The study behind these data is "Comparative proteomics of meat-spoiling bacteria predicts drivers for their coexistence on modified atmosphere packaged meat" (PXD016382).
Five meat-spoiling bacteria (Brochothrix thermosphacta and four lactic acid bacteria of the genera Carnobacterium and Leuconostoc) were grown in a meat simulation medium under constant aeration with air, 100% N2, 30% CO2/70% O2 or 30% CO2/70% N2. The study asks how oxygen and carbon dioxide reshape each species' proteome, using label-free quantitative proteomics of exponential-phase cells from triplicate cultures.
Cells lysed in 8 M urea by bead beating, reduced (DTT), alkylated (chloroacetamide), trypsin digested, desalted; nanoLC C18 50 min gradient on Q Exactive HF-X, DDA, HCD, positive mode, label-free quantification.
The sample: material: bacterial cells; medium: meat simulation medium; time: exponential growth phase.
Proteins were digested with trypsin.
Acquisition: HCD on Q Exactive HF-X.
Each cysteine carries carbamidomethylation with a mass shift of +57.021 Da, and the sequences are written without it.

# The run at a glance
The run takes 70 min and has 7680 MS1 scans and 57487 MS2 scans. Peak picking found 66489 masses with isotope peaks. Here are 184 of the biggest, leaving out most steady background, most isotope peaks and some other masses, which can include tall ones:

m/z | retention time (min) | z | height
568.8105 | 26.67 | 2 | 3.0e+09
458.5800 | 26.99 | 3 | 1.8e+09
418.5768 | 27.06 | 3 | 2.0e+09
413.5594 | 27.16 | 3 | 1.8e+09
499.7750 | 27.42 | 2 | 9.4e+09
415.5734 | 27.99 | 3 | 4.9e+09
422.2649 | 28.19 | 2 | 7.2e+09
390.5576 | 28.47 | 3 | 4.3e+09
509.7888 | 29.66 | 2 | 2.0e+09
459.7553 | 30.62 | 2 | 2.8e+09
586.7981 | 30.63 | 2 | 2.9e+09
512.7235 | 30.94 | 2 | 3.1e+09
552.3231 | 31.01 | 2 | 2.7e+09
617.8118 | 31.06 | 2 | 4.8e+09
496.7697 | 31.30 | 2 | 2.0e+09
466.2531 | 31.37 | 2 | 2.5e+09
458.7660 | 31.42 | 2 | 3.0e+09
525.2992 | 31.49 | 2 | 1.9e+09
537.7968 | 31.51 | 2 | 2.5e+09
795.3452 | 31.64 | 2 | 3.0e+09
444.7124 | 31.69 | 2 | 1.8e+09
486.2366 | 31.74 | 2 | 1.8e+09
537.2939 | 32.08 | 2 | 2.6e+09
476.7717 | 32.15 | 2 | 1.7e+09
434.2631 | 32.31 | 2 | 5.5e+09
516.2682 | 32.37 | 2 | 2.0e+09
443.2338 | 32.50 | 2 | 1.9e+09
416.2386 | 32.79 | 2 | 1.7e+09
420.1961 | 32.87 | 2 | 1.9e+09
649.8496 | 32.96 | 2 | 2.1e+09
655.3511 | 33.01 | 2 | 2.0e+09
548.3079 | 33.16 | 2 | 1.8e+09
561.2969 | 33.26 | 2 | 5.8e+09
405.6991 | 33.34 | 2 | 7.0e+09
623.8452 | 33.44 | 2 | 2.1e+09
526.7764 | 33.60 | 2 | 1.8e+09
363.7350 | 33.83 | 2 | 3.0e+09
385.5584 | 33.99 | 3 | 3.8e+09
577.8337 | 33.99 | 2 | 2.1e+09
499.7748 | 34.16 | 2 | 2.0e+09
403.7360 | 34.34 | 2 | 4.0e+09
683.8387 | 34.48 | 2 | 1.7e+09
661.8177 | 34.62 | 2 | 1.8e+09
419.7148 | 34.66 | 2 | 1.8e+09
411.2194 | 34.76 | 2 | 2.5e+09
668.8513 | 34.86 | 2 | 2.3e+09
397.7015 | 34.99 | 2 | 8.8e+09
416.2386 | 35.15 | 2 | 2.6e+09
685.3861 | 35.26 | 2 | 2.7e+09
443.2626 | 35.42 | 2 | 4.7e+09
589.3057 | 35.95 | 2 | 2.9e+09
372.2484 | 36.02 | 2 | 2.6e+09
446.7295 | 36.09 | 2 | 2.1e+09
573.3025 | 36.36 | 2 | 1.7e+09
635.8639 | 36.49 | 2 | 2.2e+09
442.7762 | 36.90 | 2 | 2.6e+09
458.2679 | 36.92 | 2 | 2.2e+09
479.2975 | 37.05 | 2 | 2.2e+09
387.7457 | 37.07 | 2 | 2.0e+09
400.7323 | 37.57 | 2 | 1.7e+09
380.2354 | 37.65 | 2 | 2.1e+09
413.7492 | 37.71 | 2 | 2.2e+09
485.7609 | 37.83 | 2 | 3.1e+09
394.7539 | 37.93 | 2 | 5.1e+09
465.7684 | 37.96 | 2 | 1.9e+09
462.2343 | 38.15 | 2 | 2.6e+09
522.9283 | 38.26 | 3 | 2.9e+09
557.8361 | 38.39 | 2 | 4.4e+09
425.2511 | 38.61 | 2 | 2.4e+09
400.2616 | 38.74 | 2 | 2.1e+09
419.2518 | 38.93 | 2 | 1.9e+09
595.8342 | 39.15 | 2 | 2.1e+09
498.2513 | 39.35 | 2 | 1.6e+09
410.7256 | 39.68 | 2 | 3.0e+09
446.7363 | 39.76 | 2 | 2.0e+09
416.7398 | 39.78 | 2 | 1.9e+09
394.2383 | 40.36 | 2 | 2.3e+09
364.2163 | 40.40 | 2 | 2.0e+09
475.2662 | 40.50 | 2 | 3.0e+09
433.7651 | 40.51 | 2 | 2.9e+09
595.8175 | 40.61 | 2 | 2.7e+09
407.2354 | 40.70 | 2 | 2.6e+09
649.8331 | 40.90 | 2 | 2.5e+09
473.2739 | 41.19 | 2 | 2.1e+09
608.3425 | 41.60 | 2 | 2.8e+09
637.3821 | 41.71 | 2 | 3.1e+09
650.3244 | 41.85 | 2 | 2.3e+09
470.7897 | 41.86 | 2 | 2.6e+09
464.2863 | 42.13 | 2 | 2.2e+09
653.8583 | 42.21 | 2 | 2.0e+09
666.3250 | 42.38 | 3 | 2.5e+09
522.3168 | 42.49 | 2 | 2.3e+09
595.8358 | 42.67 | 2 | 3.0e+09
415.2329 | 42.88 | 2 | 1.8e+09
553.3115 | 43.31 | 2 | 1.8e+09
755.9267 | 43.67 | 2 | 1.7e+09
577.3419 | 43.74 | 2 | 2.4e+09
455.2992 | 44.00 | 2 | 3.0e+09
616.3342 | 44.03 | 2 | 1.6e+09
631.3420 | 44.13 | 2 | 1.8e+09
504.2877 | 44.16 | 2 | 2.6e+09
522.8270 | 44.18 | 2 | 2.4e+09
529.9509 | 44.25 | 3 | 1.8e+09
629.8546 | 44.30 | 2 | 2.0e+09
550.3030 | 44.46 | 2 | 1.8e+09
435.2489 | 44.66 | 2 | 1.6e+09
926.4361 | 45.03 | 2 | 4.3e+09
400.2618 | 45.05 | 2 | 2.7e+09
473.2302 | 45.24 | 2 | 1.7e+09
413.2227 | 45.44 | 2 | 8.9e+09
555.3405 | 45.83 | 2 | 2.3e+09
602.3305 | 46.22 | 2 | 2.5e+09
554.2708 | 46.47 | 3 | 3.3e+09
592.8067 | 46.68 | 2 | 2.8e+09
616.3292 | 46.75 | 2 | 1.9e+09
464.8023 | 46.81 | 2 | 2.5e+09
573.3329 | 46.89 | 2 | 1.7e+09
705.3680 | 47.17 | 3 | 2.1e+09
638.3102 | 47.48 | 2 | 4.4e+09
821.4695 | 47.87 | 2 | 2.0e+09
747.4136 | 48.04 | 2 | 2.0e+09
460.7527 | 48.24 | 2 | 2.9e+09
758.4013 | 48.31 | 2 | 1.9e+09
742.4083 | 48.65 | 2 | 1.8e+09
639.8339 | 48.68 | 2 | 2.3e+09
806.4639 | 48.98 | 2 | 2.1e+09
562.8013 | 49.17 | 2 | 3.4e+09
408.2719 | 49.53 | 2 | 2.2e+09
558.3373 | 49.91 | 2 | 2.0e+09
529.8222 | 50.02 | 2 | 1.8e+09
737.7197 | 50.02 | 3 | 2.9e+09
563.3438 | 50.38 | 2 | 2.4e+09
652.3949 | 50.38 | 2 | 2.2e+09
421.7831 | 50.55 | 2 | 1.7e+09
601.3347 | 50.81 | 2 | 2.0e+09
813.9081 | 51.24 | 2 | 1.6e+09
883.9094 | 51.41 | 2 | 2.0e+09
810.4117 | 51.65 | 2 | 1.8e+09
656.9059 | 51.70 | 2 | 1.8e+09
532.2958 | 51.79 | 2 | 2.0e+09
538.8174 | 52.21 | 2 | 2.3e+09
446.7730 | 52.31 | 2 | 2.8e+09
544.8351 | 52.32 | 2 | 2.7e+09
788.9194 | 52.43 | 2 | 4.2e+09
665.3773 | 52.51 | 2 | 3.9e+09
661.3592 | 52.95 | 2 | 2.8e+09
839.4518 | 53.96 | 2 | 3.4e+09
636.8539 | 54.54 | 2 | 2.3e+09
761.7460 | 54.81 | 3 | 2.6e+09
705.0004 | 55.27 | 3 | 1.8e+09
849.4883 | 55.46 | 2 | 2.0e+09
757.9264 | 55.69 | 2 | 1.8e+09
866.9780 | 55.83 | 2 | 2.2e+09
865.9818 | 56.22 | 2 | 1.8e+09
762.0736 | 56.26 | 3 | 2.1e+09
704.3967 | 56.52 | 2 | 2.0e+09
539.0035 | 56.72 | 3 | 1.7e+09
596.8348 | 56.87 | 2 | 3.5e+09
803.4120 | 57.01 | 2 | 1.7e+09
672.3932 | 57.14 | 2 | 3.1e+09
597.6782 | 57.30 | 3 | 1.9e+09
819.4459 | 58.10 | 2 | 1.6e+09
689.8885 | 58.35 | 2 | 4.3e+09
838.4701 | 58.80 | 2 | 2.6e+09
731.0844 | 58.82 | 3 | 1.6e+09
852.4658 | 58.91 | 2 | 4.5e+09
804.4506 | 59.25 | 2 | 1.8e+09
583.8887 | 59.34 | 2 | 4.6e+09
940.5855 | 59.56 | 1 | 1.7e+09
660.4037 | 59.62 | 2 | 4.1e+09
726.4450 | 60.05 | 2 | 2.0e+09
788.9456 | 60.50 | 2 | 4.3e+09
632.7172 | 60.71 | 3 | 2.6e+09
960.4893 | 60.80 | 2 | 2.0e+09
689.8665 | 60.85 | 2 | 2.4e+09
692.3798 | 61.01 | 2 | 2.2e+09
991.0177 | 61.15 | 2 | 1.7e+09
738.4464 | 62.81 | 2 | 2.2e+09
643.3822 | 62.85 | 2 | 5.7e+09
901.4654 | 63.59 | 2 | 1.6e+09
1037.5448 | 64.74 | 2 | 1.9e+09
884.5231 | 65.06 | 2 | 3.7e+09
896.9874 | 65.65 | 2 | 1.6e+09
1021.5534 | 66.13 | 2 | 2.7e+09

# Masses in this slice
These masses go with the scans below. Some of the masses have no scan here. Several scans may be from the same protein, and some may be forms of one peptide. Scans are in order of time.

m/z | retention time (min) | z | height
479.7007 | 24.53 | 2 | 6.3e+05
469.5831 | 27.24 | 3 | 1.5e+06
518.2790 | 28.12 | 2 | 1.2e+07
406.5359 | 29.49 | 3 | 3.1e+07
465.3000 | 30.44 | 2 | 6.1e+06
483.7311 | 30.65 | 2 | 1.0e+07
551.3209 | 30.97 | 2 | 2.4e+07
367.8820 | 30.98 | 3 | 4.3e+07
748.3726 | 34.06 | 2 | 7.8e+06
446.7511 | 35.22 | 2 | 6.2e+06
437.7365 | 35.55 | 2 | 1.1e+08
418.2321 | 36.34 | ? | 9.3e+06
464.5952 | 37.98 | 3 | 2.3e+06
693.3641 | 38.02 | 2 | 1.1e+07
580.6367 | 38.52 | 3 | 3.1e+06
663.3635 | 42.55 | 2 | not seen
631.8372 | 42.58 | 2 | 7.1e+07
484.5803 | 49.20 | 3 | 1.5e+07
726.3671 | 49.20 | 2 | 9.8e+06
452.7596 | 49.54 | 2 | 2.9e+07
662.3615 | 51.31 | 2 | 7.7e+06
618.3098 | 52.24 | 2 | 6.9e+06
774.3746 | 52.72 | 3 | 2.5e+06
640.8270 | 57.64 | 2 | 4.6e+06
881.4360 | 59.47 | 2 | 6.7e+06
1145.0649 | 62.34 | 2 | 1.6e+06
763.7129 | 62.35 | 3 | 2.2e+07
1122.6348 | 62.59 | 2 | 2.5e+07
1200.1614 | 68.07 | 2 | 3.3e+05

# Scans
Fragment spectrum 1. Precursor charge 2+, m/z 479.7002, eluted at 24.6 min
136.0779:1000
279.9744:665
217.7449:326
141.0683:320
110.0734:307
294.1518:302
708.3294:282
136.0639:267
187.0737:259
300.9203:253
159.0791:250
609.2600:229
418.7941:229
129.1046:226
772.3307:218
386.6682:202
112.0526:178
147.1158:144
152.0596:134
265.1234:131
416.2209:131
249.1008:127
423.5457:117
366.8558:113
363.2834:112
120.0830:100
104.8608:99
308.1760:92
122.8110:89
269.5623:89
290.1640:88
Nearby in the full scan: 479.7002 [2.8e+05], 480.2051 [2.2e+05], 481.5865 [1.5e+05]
Peaks accounted for: 129.1046 (y1-18), 136.0779 (Y immonium), 147.1158 (y1), 159.0791 (a2), 187.0737 (b2), 294.1518 (y2), 386.6682 (y6(2+)), 416.2209 (y4-64), 609.2600 (y5), 708.3294 (y6-64), 772.3307 (y6)
Proposed peptide: ADYEADM[Oxidation]K
Confidence: very likely
Source protein: Polyribonucleotide nucleotidyltransferase (pnp, A0A1D2KHP7)

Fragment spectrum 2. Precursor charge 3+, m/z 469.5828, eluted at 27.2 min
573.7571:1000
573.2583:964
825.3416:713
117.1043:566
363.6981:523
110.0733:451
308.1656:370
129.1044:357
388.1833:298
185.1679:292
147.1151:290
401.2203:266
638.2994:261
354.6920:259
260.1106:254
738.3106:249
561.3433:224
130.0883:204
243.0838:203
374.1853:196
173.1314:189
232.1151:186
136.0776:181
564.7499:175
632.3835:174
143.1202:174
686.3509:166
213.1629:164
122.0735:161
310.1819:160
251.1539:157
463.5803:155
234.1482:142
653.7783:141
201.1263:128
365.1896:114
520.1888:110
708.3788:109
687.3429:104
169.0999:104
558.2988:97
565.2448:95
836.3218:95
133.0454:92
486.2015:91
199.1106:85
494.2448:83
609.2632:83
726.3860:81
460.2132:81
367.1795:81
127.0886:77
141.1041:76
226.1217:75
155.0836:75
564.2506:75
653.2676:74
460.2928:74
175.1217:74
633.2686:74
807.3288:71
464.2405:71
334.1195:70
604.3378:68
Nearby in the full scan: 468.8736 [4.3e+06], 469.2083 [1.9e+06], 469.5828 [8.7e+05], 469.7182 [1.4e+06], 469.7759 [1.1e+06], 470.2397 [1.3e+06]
Peaks accounted for: none made
Proposed peptide: none found

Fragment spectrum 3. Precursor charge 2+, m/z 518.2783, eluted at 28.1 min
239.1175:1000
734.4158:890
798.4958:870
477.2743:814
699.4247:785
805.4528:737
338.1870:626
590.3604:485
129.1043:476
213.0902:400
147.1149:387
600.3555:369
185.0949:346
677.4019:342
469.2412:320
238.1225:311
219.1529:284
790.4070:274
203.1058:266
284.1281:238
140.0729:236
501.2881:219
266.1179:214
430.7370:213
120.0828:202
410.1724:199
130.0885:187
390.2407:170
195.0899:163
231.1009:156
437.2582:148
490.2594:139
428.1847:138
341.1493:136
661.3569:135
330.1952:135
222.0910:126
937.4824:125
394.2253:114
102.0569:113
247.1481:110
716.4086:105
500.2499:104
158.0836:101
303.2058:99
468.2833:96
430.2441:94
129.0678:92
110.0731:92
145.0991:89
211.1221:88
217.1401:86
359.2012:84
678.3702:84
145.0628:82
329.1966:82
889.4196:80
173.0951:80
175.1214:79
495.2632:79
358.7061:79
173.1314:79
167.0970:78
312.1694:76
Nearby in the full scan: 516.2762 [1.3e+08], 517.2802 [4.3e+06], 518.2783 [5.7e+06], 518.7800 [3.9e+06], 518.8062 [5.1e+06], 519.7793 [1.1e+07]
Peaks accounted for: 102.0569 (a1), 129.1043 (y1-18), 130.0885 (y1-17), 147.1149 (y1), 203.1058 (a2), 213.0902 (b2-18), 231.1009 (b2), 284.1281 (b3-18), 303.2058 (y3), 330.1952 (y7-18(2+)), 341.1493 (b4-18), 358.7061 (y8-18(2+)), 359.2012 (y8-17(2+)), 390.2407 (y4), 394.2253 (y9-18(2+)), 428.1847 (b5-18), 477.2743 (y5), 590.3604 (y6), 716.4086 (y8-18), 734.4158 (y8), 805.4528 (y9)
Proposed peptide: ETAGSISSGVK
Confidence: near certain
Source protein: Penicillin-binding protein (CNY62_03345, A0A1D2LJQ6)

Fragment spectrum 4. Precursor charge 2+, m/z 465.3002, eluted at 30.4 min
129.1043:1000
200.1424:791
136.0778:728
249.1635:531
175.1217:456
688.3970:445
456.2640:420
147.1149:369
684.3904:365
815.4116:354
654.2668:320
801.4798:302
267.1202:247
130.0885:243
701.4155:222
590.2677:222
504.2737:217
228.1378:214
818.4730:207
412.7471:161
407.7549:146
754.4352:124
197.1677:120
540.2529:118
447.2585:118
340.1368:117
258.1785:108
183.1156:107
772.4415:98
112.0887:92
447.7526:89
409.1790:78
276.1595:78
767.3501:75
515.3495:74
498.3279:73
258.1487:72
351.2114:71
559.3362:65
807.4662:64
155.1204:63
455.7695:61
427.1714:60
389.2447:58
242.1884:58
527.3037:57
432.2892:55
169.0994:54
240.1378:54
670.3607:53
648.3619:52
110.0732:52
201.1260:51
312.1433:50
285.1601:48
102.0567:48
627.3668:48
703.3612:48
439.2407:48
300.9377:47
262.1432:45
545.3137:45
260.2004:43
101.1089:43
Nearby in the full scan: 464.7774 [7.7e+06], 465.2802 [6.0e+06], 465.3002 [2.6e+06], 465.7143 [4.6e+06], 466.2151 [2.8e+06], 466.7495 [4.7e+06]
Peaks accounted for: 101.1089 (a1), 130.0885 (y1-17), 147.1149 (y1), 242.1884 (b2), 684.3904 (b7), 688.3970 (y7), 801.4798 (y8)
Proposed peptide: KIGLNTGVK
Confidence: toss-up
Source protein: Penicillin-binding protein (CNY62_03345, A0A1D2LJQ6), if the peptide is right

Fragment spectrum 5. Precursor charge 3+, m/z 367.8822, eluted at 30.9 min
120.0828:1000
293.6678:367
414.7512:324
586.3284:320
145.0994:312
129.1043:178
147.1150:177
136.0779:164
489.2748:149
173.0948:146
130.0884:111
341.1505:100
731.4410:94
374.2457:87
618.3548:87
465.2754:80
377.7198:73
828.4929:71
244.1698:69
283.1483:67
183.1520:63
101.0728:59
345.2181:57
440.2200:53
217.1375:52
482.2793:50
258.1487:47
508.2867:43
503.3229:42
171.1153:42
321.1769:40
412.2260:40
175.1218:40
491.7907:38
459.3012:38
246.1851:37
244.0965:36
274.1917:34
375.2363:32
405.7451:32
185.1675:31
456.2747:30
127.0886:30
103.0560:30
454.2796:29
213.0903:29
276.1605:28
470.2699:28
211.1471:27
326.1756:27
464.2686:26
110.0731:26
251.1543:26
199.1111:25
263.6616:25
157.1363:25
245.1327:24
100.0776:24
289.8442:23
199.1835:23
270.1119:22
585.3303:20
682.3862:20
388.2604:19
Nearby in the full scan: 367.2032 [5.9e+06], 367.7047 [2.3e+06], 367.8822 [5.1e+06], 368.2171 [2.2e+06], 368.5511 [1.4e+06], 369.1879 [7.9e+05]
Peaks accounted for: 129.1043 (y1-18), 130.0884 (y1-17), 145.0994 (a2), 147.1150 (y1), 173.0948 (b2), 258.1487 (y2-18), 276.1605 (y2), 326.1756 (int. PLD), 405.7451 (y7-18(2+)), 414.7512 (y7(2+)), 456.2747 (y8-18(2+)), 465.2754 (y8(2+)), 491.7907 (y9-18(2+)), 503.3229 (y4), 618.3548 (y5), 682.3862 (int. PLDKVE), 731.4410 (y6), 828.4929 (y7)
Proposed peptide: TATPLDKVEK
Confidence: near certain
Source protein: Uncharacterized protein (BTBSAS_100086, A0A1D2LGU7)

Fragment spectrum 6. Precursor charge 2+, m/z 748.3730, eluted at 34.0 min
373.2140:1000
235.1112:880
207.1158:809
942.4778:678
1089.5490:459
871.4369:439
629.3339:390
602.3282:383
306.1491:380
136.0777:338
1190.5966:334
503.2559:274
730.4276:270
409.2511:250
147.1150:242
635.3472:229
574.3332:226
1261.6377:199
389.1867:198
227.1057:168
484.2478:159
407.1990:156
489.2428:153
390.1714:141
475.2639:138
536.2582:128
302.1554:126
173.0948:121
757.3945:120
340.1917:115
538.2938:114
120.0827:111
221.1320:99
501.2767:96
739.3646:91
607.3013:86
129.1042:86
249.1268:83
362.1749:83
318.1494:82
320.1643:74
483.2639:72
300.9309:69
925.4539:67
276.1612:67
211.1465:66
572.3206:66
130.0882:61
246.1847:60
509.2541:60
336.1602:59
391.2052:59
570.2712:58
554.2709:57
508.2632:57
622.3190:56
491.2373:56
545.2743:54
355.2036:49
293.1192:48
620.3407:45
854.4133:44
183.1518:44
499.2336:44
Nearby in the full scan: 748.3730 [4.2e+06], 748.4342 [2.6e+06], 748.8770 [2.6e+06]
Peaks accounted for: 120.0827 (F immonium), 129.1042 (y1-18), 130.0882 (y1-17), 136.0777 (Y immonium), 147.1150 (y1), 173.0948 (int. AT), 207.1158 (a2), 221.1320 (int. TF-28), 227.1057 (int. PE), 235.1112 (b2), 249.1268 (int. TF), 276.1612 (y2), 302.1554 (int. ATF-18), 306.1491 (b3), 318.1494 (int. YAT-18), 320.1643 (int. ATF), 336.1602 (int. YAT), 355.2036 (y3-18), 373.2140 (y3), 389.1867 (b4-18), 391.2052 (int. ATFA), 407.1990 (b4), 483.2639 (y4-18), 484.2478 (y4-17), 501.2767 (y4), 536.2582 (b5-18), 545.2743 (y10(2+)), 554.2709 (b5), 607.3013 (b6-18), 622.3190 (y12-18(2+)), 629.3339 (y6), 739.3646 (precursor-18(2+)), 757.3945 (y7), 854.4133 (y8-17), 871.4369 (y8), 925.4539 (y9-17), 942.4778 (y9), 1089.5490 (y10), 1190.5966 (y11), 1261.6377 (y12)
Proposed peptide: AYATFANQGAQPEK
Confidence: near certain
Source protein: Penicillin-binding protein (CNY62_03345, A0A1D2LJQ6)

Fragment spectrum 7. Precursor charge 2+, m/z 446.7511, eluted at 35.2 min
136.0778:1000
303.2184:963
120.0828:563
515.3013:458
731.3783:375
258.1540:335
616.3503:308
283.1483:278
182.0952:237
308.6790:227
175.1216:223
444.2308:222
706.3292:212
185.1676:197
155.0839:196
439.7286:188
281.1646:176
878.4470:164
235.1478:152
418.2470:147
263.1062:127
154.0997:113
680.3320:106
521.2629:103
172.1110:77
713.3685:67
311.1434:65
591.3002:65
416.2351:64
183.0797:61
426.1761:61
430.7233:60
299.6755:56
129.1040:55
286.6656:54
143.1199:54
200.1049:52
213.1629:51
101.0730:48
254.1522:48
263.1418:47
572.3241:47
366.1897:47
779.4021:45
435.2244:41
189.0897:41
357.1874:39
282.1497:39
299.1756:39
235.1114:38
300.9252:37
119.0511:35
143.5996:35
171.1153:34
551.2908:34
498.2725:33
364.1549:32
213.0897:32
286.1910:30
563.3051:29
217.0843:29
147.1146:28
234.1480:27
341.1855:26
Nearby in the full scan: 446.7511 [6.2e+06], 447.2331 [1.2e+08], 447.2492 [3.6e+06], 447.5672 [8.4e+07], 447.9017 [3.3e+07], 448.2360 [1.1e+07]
Peaks accounted for: 101.0730 (Q immonium), 120.0828 (F immonium), 129.1040 (y1-18), 147.1146 (y1), 185.1676 (a2), 213.1629 (b2), 551.2908 (y4), 680.3320 (y5), 779.4021 (y6)
Proposed peptide: LVEFQEK
Confidence: very likely
Source protein: Polyribonucleotide nucleotidyltransferase (pnp, A0A1D2KHP7)

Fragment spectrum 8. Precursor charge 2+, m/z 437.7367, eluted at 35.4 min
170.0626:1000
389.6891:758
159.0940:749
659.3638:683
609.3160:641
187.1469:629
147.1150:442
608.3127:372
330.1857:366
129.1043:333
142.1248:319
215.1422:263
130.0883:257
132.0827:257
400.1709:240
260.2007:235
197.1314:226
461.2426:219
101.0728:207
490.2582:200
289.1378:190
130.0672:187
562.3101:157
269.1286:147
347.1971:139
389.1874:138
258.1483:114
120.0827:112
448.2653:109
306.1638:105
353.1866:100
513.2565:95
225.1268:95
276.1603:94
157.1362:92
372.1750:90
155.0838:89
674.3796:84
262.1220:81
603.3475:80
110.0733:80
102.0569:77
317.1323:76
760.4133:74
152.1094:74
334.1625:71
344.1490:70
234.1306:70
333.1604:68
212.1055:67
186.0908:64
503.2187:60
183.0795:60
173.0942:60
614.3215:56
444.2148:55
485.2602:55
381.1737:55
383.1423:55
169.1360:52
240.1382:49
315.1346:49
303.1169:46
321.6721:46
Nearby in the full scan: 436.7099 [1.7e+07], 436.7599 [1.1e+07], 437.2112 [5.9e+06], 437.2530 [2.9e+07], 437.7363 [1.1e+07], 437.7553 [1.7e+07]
Peaks accounted for: 102.0569 (a1), 130.0883 (y1-17), 147.1150 (y1), 173.0942 (a2), 183.0795 (b2-18), 260.2007 (y2), 490.2582 (y4), 674.3796 (y6)
Proposed peptide: EAAIDDLK
Confidence: very likely
Source protein: Polyribonucleotide nucleotidyltransferase (pnp, A0A1D2KHP7)

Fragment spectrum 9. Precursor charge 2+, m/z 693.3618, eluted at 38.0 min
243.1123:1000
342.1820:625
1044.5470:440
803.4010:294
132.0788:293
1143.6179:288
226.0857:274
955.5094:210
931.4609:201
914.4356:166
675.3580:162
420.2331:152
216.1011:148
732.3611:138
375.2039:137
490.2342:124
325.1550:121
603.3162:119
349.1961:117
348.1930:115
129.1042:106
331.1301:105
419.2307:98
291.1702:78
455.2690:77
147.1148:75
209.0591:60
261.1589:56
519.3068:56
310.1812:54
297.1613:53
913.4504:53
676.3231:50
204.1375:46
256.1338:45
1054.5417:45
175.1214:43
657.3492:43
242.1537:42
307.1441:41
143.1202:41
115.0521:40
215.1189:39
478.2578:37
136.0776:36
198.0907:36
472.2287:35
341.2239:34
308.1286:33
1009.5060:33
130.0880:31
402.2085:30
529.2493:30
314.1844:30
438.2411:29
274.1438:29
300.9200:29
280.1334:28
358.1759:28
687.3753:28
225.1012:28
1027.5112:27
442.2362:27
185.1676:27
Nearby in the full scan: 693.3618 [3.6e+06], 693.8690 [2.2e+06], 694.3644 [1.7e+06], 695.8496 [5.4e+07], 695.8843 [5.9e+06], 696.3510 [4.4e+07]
Peaks accounted for: 129.1042 (y1-18), 130.0880 (y1-17), 147.1148 (y1), 215.1189 (a2), 225.1012 (b2-18), 226.0857 (b2-17), 242.1537 (int. LQ), 243.1123 (b2), 261.1589 (y2), 314.1844 (a3), 325.1550 (b3-17), 341.2239 (int. QVL), 342.1820 (b3), 358.1759 (y3-17), 375.2039 (y3), 402.2085 (y7(2+)), 438.2411 (b4-17), 442.2362 (int. LQAE), 455.2690 (b4), 490.2342 (y4), 603.3162 (y5), 732.3611 (y6), 803.4010 (y7), 913.4504 (y8-18), 914.4356 (y8-17), 931.4609 (y8), 1027.5112 (y9-17), 1044.5470 (y9), 1143.6179 (y10)
Proposed peptide: NQVLQAELDNNK
Confidence: near certain
Source protein: Penicillin-binding protein (CNY62_03345, A0A1D2LJQ6)

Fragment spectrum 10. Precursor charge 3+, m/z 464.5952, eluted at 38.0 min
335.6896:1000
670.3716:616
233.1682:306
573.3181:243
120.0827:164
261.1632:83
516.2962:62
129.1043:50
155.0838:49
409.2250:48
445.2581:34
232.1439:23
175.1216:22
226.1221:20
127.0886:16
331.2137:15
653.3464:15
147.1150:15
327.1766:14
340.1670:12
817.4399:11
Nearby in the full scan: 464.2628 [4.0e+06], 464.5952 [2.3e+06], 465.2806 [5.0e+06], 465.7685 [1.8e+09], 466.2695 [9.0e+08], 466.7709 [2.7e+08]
Peaks accounted for: 147.1150 (y1)
Proposed peptide: KESDIELTVAGTK isolated at M+1
Confidence: long shot
Source protein: Polyribonucleotide nucleotidyltransferase (pnp, A0A1D2KHP7), if the peptide is right

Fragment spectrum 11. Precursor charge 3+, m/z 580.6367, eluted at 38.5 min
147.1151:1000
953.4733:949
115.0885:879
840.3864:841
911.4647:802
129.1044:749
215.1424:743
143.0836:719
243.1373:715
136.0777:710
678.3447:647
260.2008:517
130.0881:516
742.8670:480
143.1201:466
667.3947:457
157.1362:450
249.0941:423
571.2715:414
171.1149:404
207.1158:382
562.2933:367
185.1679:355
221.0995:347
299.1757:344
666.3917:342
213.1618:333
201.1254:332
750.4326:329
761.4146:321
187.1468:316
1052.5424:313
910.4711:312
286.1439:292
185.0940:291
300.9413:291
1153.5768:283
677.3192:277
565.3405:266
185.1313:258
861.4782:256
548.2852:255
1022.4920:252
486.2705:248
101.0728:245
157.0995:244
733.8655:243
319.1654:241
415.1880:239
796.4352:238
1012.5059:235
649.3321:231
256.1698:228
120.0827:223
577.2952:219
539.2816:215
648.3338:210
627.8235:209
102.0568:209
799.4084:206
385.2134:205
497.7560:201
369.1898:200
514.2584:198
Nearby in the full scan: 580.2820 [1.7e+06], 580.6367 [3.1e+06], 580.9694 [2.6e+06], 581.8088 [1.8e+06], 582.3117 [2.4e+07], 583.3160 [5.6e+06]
Peaks accounted for: 102.0568 (E immonium), 115.0885 (a2), 129.1044 (y1-18), 130.0881 (y1-17), 136.0777 (Y immonium), 143.0836 (b2), 147.1151 (y1), 256.1698 (b3), 319.1654 (y3), 385.2134 (b4), 562.2933 (y5), 577.2952 (y10(2+)), 627.8235 (y11(2+)), 677.3192 (y6), 678.3447 (y12(2+)), 733.8655 (y13-18(2+)), 742.8670 (y13(2+)), 799.4084 (y14(2+)), 840.3864 (y7), 953.4733 (y8), 1052.5424 (y9), 1153.5768 (y10)
Proposed peptide: AALETTTVIYDKDGDK
Confidence: near certain
Source protein: Penicillin-binding protein (CNY62_03345, A0A1D2LJQ6)

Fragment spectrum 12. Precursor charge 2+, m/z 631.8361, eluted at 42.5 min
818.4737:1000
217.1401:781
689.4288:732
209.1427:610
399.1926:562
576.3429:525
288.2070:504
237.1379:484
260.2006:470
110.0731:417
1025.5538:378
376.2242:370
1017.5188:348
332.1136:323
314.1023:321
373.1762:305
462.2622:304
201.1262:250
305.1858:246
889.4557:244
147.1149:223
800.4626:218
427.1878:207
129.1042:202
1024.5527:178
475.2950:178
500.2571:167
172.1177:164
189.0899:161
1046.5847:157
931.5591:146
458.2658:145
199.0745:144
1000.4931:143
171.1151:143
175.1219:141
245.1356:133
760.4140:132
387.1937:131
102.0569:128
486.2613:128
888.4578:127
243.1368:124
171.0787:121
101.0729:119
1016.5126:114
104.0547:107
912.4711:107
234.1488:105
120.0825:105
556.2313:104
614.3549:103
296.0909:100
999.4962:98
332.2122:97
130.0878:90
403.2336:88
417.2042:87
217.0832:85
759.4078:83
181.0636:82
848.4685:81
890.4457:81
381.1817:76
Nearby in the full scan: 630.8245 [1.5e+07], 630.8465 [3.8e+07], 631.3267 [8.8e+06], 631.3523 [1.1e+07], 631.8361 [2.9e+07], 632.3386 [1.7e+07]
Peaks accounted for: 102.0569 (a1), 129.1042 (y1-18), 130.0878 (y1-17), 147.1149 (y1), 189.0899 (a2), 199.0745 (b2-18), 217.0832 (b2), 305.1858 (y3), 314.1023 (b3-18), 332.1136 (b3), 376.2242 (y4), 427.1878 (b4-18), 458.2658 (y5-17), 475.2950 (y5), 556.2313 (b5-18), 576.3429 (y6), 689.4288 (y7), 800.4626 (y8-18), 818.4737 (y8), 931.5591 (y9), 1046.5847 (y10)
Proposed peptide: ESDIELTVAGTK
Confidence: near certain
Source protein: Polyribonucleotide nucleotidyltransferase (pnp, A0A1D2KHP7)
Probably co-isolated: MIQEENLDIR, 2+, precursor 630.82. Ions: 175.1219 (y1), 245.1356 (b2), 288.2070 (y2), 403.2336 (y3), 759.4078 (y6), 888.4578 (y7), 1016.5126 (y8)

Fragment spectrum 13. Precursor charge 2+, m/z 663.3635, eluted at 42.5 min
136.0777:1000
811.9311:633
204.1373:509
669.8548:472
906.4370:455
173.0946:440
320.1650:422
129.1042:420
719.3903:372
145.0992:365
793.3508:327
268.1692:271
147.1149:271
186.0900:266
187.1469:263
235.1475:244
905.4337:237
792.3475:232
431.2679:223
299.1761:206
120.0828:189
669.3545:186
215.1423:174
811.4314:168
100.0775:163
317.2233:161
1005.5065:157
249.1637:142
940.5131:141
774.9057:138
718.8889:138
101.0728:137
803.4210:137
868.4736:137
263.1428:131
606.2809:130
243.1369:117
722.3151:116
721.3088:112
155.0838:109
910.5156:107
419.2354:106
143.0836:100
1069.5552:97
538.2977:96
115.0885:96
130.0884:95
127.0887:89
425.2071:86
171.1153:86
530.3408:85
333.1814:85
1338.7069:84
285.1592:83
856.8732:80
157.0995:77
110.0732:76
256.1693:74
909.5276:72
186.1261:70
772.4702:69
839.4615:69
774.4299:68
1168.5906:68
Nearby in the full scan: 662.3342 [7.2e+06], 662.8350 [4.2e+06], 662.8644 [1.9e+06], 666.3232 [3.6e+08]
Peaks accounted for: 115.0885 (a2), 129.1042 (y1-18), 130.0884 (y1-17), 136.0777 (Y immonium), 143.0836 (b2), 147.1149 (y1), 256.1693 (b3), 425.2071 (y3), 538.2977 (y4), 839.4615 (y7), 940.5131 (y8), 1069.5552 (y9)
Proposed peptide: AALETTTVIYDK isolated at M+1
Confidence: very likely
Source protein: Penicillin-binding protein (CNY62_03345, A0A1D2LJQ6)

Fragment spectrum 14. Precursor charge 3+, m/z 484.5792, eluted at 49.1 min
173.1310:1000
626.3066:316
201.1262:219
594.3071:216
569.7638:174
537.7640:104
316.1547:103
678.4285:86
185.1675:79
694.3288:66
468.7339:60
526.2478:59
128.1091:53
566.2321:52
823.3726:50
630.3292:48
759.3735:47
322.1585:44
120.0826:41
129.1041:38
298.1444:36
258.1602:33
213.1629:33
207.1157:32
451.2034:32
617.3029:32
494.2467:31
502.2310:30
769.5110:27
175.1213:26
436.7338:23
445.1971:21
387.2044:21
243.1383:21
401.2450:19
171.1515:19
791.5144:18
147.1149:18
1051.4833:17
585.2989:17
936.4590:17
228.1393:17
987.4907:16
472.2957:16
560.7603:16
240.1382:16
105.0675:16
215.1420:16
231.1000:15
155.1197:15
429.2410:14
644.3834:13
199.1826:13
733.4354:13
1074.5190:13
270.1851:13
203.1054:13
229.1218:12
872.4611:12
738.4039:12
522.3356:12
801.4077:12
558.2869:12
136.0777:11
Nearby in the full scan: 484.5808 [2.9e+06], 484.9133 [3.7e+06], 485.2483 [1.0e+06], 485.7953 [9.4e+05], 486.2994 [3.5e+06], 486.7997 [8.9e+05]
Peaks accounted for: 173.1310 (a2), 175.1213 (y1), 201.1262 (b2), 215.1420 (int. LE-28), 229.1218 (int. DL), 243.1383 (int. LE), 258.1602 (y2-64), 298.1444 (int. LSD-18), 316.1547 (int. LSD), 322.1585 (y2), 387.2044 (y3-64), 401.2450 (b4), 429.2410 (int. ILSD), 436.7338 (y7-64(2+)), 445.1971 (int. SDLE), 451.2034 (y3), 468.7339 (y7(2+)), 494.2467 (y8-64(2+)), 502.2310 (y4-64), 526.2478 (y8(2+)), 537.7640 (y9-64(2+)), 560.7603 (y9-18(2+)), 566.2321 (y4), 569.7638 (y9(2+)), 594.3071 (y10-64(2+)), 617.3029 (y10-18(2+)), 626.3066 (y10(2+)), 630.3292 (y5-64), 694.3288 (y5), 759.3735 (y6-64), 823.3726 (y6), 872.4611 (y7-64), 936.4590 (y7), 987.4907 (y8-64), 1051.4833 (y8), 1074.5190 (y9-64)
Proposed peptide: SILSDLEKDEM[Oxidation]R
Confidence: near certain
Source protein: Polyribonucleotide nucleotidyltransferase (pnp, A0A1D2KHP7)

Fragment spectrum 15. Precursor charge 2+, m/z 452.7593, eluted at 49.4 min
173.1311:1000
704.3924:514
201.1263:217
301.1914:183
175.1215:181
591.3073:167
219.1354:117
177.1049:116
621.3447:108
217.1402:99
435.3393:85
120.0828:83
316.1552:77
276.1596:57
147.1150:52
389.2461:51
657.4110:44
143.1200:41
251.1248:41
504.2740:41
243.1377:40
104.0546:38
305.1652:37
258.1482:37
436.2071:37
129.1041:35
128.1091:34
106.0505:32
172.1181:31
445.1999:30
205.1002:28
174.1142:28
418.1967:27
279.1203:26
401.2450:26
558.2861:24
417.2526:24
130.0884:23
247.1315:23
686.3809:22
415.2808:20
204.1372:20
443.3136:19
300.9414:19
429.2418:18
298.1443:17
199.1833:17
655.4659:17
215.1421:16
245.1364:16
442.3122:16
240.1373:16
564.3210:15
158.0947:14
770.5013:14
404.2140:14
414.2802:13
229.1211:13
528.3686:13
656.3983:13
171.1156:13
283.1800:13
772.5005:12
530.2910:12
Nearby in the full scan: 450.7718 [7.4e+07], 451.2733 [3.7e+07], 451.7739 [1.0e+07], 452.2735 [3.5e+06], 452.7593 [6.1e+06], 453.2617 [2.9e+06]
Against scan 14, this peptide measures about 547.21 Da lighter. Recurring here: scan 14's b2 and b4. Moved by the same mass: scan 14's y5 to 147.1150 (y1 here), y6 to 276.1596 (y2 here), y7 to 389.2461 (y3 here), y8 to 504.2740 (y4 here).
Peaks accounted for: 129.1041 (y1-18), 130.0884 (y1-17), 147.1150 (y1), 173.1311 (a2), 201.1263 (b2), 215.1421 (int. LE-28), 229.1211 (int. DL), 243.1377 (int. LE), 258.1482 (y2-18), 276.1596 (y2), 298.1443 (int. LSD-18), 316.1552 (int. LSD), 389.2461 (y3), 401.2450 (b4), 429.2418 (int. ILSD), 445.1999 (int. SDLE), 504.2740 (y4), 591.3073 (y5), 686.3809 (y6-18), 704.3924 (y6)
Proposed peptide: SILSDLEK
Confidence: near certain
Source protein: Polyribonucleotide nucleotidyltransferase (pnp, A0A1D2KHP7)

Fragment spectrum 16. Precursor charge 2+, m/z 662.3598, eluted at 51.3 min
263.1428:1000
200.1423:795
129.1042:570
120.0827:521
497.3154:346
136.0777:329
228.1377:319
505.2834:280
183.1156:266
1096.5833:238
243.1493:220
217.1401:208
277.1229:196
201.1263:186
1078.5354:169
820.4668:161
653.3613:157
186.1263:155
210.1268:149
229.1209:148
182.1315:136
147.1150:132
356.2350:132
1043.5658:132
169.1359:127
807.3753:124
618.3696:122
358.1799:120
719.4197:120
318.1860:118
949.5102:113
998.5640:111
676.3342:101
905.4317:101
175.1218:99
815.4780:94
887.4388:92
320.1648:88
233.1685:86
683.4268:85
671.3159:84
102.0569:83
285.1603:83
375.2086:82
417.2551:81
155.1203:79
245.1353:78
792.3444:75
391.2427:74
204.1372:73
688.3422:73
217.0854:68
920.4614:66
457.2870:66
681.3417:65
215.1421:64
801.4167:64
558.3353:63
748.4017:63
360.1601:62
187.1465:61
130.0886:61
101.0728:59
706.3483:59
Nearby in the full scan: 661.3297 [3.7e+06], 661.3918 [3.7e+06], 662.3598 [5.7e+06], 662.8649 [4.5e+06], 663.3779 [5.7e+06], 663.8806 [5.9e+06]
Peaks accounted for: 101.0728 (a1), 102.0569 (E immonium), 120.0827 (F immonium), 186.1263 (int. GK), 187.1465 (int. TL-28), 200.1423 (a2), 210.1268 (b2-18), 215.1421 (int. TL), 228.1377 (b2), 243.1493 (int. GGK), 263.1428 (y2), 277.1229 (int. FE), 356.2350 (int. LGGK), 358.1799 (b3-17), 375.2086 (b3), 391.2427 (y3), 505.2834 (y5), 618.3696 (y6), 653.3613 (precursor-18(2+)), 688.3422 (b6-18), 706.3483 (b6), 719.4197 (y7), 820.4668 (y8), 949.5102 (y9), 1043.5658 (b10-18), 1096.5833 (y10)
Proposed peptide: QVFETTLGGKPF
Confidence: near certain
Source protein: Polyribonucleotide nucleotidyltransferase (pnp, A0A1D2KHP7)

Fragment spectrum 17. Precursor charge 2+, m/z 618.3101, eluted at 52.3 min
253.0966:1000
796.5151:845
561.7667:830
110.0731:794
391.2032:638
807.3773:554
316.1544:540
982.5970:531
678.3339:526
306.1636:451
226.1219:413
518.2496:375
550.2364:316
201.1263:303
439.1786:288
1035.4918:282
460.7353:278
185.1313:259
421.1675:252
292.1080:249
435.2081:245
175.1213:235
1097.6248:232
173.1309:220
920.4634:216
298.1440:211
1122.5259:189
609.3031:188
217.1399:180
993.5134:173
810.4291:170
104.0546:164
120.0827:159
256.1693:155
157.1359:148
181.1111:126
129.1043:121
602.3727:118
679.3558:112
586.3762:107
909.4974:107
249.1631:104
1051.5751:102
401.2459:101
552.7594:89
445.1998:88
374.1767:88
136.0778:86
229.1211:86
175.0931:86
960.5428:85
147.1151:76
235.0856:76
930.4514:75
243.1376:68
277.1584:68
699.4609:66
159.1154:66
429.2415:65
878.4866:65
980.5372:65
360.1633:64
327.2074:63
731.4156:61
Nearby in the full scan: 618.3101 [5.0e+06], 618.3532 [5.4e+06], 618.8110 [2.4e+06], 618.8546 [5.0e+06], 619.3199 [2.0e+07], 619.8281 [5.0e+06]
Peaks accounted for: 104.0546 (M immonium), 173.1309 (a2), 175.1213 (y1), 201.1263 (b2), 229.1211 (int. DL), 243.1376 (int. LE), 298.1440 (b3-18), 306.1636 (y2), 316.1544 (b3), 401.2459 (a4), 429.2415 (b4), 435.2081 (y3), 445.1998 (int. SDLE), 460.7353 (y7(2+)), 518.2496 (y8(2+)), 550.2364 (y4), 552.7594 (y9-18(2+)), 561.7667 (y9(2+)), 609.3031 (precursor-18(2+)), 678.3339 (y5), 807.3773 (y6), 920.4634 (y7), 930.4514 (b8), 1035.4918 (y8), 1122.5259 (y9)
Proposed peptide: LSDLEKDEMR
Confidence: near certain
Source protein: Polyribonucleotide nucleotidyltransferase (pnp, A0A1D2KHP7)

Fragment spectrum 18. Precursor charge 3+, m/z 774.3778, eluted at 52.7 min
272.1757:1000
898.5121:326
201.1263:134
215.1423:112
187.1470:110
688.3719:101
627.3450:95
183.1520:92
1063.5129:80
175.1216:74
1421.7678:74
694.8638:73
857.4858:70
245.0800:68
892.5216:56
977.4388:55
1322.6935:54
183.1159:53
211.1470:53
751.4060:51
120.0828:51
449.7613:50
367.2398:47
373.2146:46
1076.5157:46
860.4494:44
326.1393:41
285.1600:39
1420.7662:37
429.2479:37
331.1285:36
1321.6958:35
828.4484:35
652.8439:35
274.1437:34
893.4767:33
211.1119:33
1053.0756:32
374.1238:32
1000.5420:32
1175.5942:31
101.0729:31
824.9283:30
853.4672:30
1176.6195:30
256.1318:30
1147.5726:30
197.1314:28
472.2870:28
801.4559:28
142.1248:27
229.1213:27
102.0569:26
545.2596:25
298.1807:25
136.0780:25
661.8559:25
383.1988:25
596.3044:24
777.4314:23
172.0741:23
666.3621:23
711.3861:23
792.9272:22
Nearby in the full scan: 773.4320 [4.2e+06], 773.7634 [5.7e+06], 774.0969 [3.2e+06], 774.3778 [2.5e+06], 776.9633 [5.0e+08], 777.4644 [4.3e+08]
Peaks accounted for: 102.0569 (a1), 120.0828 (F immonium), 175.1216 (y1), 201.1263 (a2), 211.1119 (b2-18), 229.1213 (b2), 326.1393 (b3-18), 694.8638 (y12(2+)), 751.4060 (y13(2+)), 792.9272 (y14-64(2+)), 824.9283 (y14(2+)), 828.4484 (y15-64(2+)), 853.4672 (y7), 860.4494 (y15(2+)), 1000.5420 (y8), 1147.5726 (y9)
Proposed peptide: EVDEEAM[Oxidation]LGAIM[Oxidation]FGHEEIIR
Confidence: very likely
Source protein: Polyribonucleotide nucleotidyltransferase (pnp, A0A1D2KHP7)
Probably co-isolated: ITNDTPIHLSTQVPISTLDPR, 3+, precursor 773.43. Ions: 215.1423 (b2), 272.1757 (y2), 688.3719 (y6), 801.4559 (y7), 898.5121 (y8), 1321.6958 (b12), 1420.7662 (b13)

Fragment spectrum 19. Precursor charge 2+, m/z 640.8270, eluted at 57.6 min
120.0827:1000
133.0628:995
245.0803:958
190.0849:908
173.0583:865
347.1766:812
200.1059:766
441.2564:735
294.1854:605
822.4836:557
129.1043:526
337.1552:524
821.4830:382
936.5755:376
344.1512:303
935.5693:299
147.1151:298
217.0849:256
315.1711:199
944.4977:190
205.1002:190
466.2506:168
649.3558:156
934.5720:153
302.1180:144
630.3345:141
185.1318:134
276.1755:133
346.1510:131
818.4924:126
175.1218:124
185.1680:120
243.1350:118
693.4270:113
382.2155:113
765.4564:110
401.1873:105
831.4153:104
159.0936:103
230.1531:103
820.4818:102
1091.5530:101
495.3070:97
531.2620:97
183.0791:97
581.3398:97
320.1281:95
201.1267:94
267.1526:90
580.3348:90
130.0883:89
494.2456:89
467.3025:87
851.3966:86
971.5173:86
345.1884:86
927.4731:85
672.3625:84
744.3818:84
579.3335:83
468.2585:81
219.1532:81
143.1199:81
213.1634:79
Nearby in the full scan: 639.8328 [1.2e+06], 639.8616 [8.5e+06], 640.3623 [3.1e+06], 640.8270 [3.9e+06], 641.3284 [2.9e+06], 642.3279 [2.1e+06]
Peaks accounted for: 120.0827 (F immonium), 133.0628 (y1), 159.0936 (W immonium), 173.0583 (y2-17), 190.0849 (y2), 230.1531 (b2), 315.1711 (int. NSL), 320.1281 (y3-17), 337.1552 (y3), 401.1873 (int. DWV), 531.2620 (b4), 630.3345 (b5), 744.3818 (b6), 831.4153 (b7), 927.4731 (b8-17), 944.4977 (b8)
Proposed peptide: TKDWVNSLFGN
Confidence: near certain
Source protein: Penicillin-binding protein (CNY62_03345, A0A1D2LJQ6)

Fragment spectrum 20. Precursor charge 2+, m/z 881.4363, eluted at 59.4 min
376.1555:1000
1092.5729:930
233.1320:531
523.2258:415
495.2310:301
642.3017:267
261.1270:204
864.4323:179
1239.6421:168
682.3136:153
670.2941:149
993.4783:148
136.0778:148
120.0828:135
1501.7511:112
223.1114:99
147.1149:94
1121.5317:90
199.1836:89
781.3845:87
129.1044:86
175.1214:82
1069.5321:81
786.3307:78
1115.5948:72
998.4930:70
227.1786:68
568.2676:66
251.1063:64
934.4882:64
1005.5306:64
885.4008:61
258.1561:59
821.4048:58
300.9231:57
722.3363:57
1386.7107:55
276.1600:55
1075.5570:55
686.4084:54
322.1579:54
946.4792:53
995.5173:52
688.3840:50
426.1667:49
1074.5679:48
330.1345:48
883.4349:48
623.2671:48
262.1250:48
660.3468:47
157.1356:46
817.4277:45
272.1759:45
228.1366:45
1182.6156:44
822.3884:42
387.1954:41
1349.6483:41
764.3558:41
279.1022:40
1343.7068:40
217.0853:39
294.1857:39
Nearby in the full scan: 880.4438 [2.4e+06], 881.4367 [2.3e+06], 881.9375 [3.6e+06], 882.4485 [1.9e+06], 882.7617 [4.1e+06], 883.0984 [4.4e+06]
Peaks accounted for: 120.0828 (F immonium), 129.1044 (y1-18), 136.0778 (Y immonium), 147.1149 (y1), 233.1320 (a2), 251.1063 (int. YD-28), 261.1270 (b2), 276.1600 (y2), 279.1022 (int. YD), 376.1555 (b3), 387.1954 (y3-18), 495.2310 (a4), 523.2258 (b4), 568.2676 (y4), 642.3017 (a5), 670.2941 (b5), 682.3136 (y5), 764.3558 (y6-17), 781.3845 (y6), 995.5173 (y8), 1074.5679 (y9-18), 1092.5729 (y9), 1239.6421 (y10), 1386.7107 (y11), 1501.7511 (y12)
Proposed peptide: PYDFFPLTVNYEEK
Confidence: near certain
Source protein: Polyribonucleotide nucleotidyltransferase (pnp, A0A1D2KHP7)

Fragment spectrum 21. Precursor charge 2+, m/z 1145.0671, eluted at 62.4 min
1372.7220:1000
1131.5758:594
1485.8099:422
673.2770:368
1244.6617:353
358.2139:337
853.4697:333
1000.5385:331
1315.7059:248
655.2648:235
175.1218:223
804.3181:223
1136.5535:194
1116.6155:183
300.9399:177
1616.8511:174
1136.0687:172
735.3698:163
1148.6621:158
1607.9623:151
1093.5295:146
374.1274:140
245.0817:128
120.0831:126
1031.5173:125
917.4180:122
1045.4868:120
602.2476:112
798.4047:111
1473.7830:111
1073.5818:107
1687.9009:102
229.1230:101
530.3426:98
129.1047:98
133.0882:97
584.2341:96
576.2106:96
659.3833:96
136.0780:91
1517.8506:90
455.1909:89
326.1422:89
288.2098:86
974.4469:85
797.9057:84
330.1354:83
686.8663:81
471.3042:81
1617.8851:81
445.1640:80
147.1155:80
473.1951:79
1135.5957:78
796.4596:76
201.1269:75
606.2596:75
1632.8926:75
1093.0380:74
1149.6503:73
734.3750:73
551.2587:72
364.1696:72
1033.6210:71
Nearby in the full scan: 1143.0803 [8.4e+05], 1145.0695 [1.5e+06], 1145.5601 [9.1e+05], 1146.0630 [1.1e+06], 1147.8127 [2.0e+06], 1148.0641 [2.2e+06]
Relative to scan 18, this peptide measures about 31.99 Da lighter. The peaks in common include scan 18's b2, y1, y7 and y8.
Peaks accounted for: 120.0831 (F immonium), 175.1218 (y1), 201.1269 (a2), 229.1230 (b2), 245.0817 (int. DE), 288.2098 (y2), 326.1422 (b3-18), 330.1354 (int. EEA), 374.1274 (int. DEE), 445.1640 (int. DEEA), 473.1951 (b4), 530.3426 (y4), 584.2341 (b5-18), 602.2476 (b5), 655.2648 (b6-18), 659.3833 (y5), 673.2770 (b6), 686.8663 (y12(2+)), 804.3181 (b7), 853.4697 (y7), 1000.5385 (y8), 1131.5758 (y9), 1136.0687 (precursor-18(2+)), 1136.5535 (precursor-17(2+)), 1244.6617 (y10), 1315.7059 (y11), 1372.7220 (y12), 1485.8099 (y13), 1616.8511 (y14), 1687.9009 (y15)
Proposed peptide: EVDEEAMLGAIMFGHEEIIR
Confidence: near certain
Source protein: Polyribonucleotide nucleotidyltransferase (pnp, A0A1D2KHP7)

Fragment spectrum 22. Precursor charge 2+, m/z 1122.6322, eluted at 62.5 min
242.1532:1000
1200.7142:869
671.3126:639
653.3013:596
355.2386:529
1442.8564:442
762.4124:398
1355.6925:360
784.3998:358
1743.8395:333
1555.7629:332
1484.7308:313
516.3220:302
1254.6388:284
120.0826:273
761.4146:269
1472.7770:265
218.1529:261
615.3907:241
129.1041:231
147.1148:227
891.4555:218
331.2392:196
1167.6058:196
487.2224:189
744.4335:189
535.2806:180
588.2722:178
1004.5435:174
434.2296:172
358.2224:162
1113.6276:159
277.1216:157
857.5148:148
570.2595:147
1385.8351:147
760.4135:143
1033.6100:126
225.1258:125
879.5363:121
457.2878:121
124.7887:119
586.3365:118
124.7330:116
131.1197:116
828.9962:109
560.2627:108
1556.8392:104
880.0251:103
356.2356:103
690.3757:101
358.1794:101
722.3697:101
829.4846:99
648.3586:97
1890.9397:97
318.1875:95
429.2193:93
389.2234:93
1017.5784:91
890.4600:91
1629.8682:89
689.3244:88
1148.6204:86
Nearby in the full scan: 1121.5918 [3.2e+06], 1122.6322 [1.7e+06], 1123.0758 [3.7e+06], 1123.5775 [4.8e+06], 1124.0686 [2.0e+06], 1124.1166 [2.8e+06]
Peaks accounted for: 120.0826 (F immonium), 129.1041 (y1-18), 147.1148 (y1), 218.1529 (y2), 331.2392 (y3), 356.2356 (int. LGGK), 358.1794 (b3), 457.2878 (int. PFVI), 487.2224 (b4), 516.3220 (y5), 570.2595 (b5-18), 588.2722 (b5), 615.3907 (y6), 671.3126 (b6-18), 689.3244 (b6), 744.4335 (y7), 784.3998 (b7-18), 828.9962 (y16(2+)), 857.5148 (y8), 1017.5784 (y19(2+)), 1113.6276 (precursor-18(2+)), 1200.7142 (y11), 1385.8351 (y13), 1442.8564 (y14), 1629.8682 (b15)
Proposed peptide: [Gln->pyro-Glu]-QVFETTLGGKPFVIEVGQIAK
Confidence: near certain
Source protein: Polyribonucleotide nucleotidyltransferase (pnp, A0A1D2KHP7)
Probably co-isolated: IQLFGMAETSYLENLTSAEK, 2+, precursor 1123.07. Ions: 242.1532 (b2), 355.2386 (b3), 434.2296 (y4), 535.2806 (y5), 690.3757 (b6), 761.4146 (b7), 762.4124 (y7), 890.4600 (b8), 891.4555 (y8), 1004.5435 (y9), 1167.6058 (y10), 1254.6388 (y11), 1355.6925 (y12), 1484.7308 (y13), 1555.7629 (y14), 1743.8395 (y16)

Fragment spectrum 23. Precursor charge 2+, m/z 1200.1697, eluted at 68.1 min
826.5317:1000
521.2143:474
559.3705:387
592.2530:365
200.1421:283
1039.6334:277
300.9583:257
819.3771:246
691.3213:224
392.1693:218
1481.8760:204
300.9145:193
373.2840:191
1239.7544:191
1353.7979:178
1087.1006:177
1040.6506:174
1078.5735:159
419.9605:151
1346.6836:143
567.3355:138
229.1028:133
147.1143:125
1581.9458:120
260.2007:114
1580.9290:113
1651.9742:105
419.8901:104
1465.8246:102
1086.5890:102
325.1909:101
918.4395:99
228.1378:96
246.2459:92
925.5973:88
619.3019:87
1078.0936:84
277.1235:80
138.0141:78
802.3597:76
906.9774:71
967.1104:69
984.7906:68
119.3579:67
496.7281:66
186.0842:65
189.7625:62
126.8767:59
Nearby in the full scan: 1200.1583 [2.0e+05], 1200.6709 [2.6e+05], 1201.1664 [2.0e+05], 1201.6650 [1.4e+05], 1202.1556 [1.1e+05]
Peaks accounted for: 147.1143 (y1), 200.1421 (a2), 228.1378 (b2), 229.1028 (int. PM), 260.2007 (y2), 325.1909 (b3), 373.2840 (y3), 392.1693 (int. PMY), 521.2143 (int. PMYE), 559.3705 (y4), 567.3355 (int. PAVWL), 592.2530 (int. PMYEA), 619.3019 (b5), 691.3213 (int. PMYEAV), 802.3597 (b7-17), 819.3771 (b7), 826.5317 (y7), 918.4395 (b8), 925.5973 (y8), 1039.6334 (y9), 1078.0936 (y19-17(2+)), 1086.5890 (y19(2+)), 1239.7544 (y11), 1353.7979 (y12), 1481.8760 (y13), 1580.9290 (y14), 1581.9458 (y14 13C), 1651.9742 (y15)
Proposed peptide: NIPMYEAVQNSINVPAVWLLK
Confidence: very likely
Source protein: Penicillin-binding protein (CNY62_03345, A0A1D2LJQ6)

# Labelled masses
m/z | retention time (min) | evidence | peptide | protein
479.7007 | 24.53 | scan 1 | ADYEADM[Oxidation]K | pnp
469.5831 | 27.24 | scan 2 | unknown | -
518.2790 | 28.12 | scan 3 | ETAGSISSGVK | Penicillin-binding protein (A0A1D2LJQ6)
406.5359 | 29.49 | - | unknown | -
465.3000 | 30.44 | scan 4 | KIGLNTGVK (uncertain) | Penicillin-binding protein (A0A1D2LJQ6), if the peptide is right
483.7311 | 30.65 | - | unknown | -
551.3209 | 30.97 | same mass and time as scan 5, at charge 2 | TATPLDKVEK | Uncharacterized protein (A0A1D2LGU7)
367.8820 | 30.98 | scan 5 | TATPLDKVEK | Uncharacterized protein (A0A1D2LGU7)
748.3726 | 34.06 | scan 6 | AYATFANQGAQPEK | Penicillin-binding protein (A0A1D2LJQ6)
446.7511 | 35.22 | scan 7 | LVEFQEK | pnp
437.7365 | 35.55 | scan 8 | EAAIDDLK | pnp
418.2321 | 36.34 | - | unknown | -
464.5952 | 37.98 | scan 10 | KESDIELTVAGTK isolated at M+1 (only a guess) | pnp, if the peptide is right
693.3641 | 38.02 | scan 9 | NQVLQAELDNNK | Penicillin-binding protein (A0A1D2LJQ6)
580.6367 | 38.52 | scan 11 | AALETTTVIYDKDGDK | Penicillin-binding protein (A0A1D2LJQ6)
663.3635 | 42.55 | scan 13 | AALETTTVIYDK isolated at M+1 | Penicillin-binding protein (A0A1D2LJQ6)
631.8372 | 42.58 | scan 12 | ESDIELTVAGTK | pnp
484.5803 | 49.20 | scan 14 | SILSDLEKDEM[Oxidation]R | pnp
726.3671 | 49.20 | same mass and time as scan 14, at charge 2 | SILSDLEKDEM[Oxidation]R | pnp
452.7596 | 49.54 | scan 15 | SILSDLEK | pnp
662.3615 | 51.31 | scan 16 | QVFETTLGGKPF | pnp
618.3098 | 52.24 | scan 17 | LSDLEKDEMR | pnp
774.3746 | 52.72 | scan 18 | EVDEEAM[Oxidation]LGAIM[Oxidation]FGHEEIIR | pnp
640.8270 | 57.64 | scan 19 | TKDWVNSLFGN | Penicillin-binding protein (A0A1D2LJQ6)
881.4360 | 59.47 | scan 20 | PYDFFPLTVNYEEK | pnp
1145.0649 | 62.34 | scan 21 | EVDEEAMLGAIMFGHEEIIR | pnp
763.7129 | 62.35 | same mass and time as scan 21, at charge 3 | EVDEEAMLGAIMFGHEEIIR | pnp
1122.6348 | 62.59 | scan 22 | [Gln->pyro-Glu]-QVFETTLGGKPFVIEVGQIAK | pnp
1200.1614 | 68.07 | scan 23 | NIPMYEAVQNSINVPAVWLLK | Penicillin-binding protein (A0A1D2LJQ6)

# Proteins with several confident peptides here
- Scans 1, 7, 8, 12, 14, 15, 16, 17, 18, 20, 21 and 22: 11 peptides of Polyribonucleotide nucleotidyltransferase (pnp, A0A1D2KHP7). These scans cover residues 5-25, 52-65, 171-182, 194-220, 247-254, 266-273 and 299-310 of its 703 residues. Scan 10 may belong here too.
- Scans 3, 6, 9, 11, 13, 19 and 23: 7 peptides of Penicillin-binding protein (CNY62_03345, A0A1D2LJQ6). These scans cover residues 64-79, 245-256, 429-449, 493-506, 673-683 and 689-699 of its 699 residues. Scan 4 may belong here too.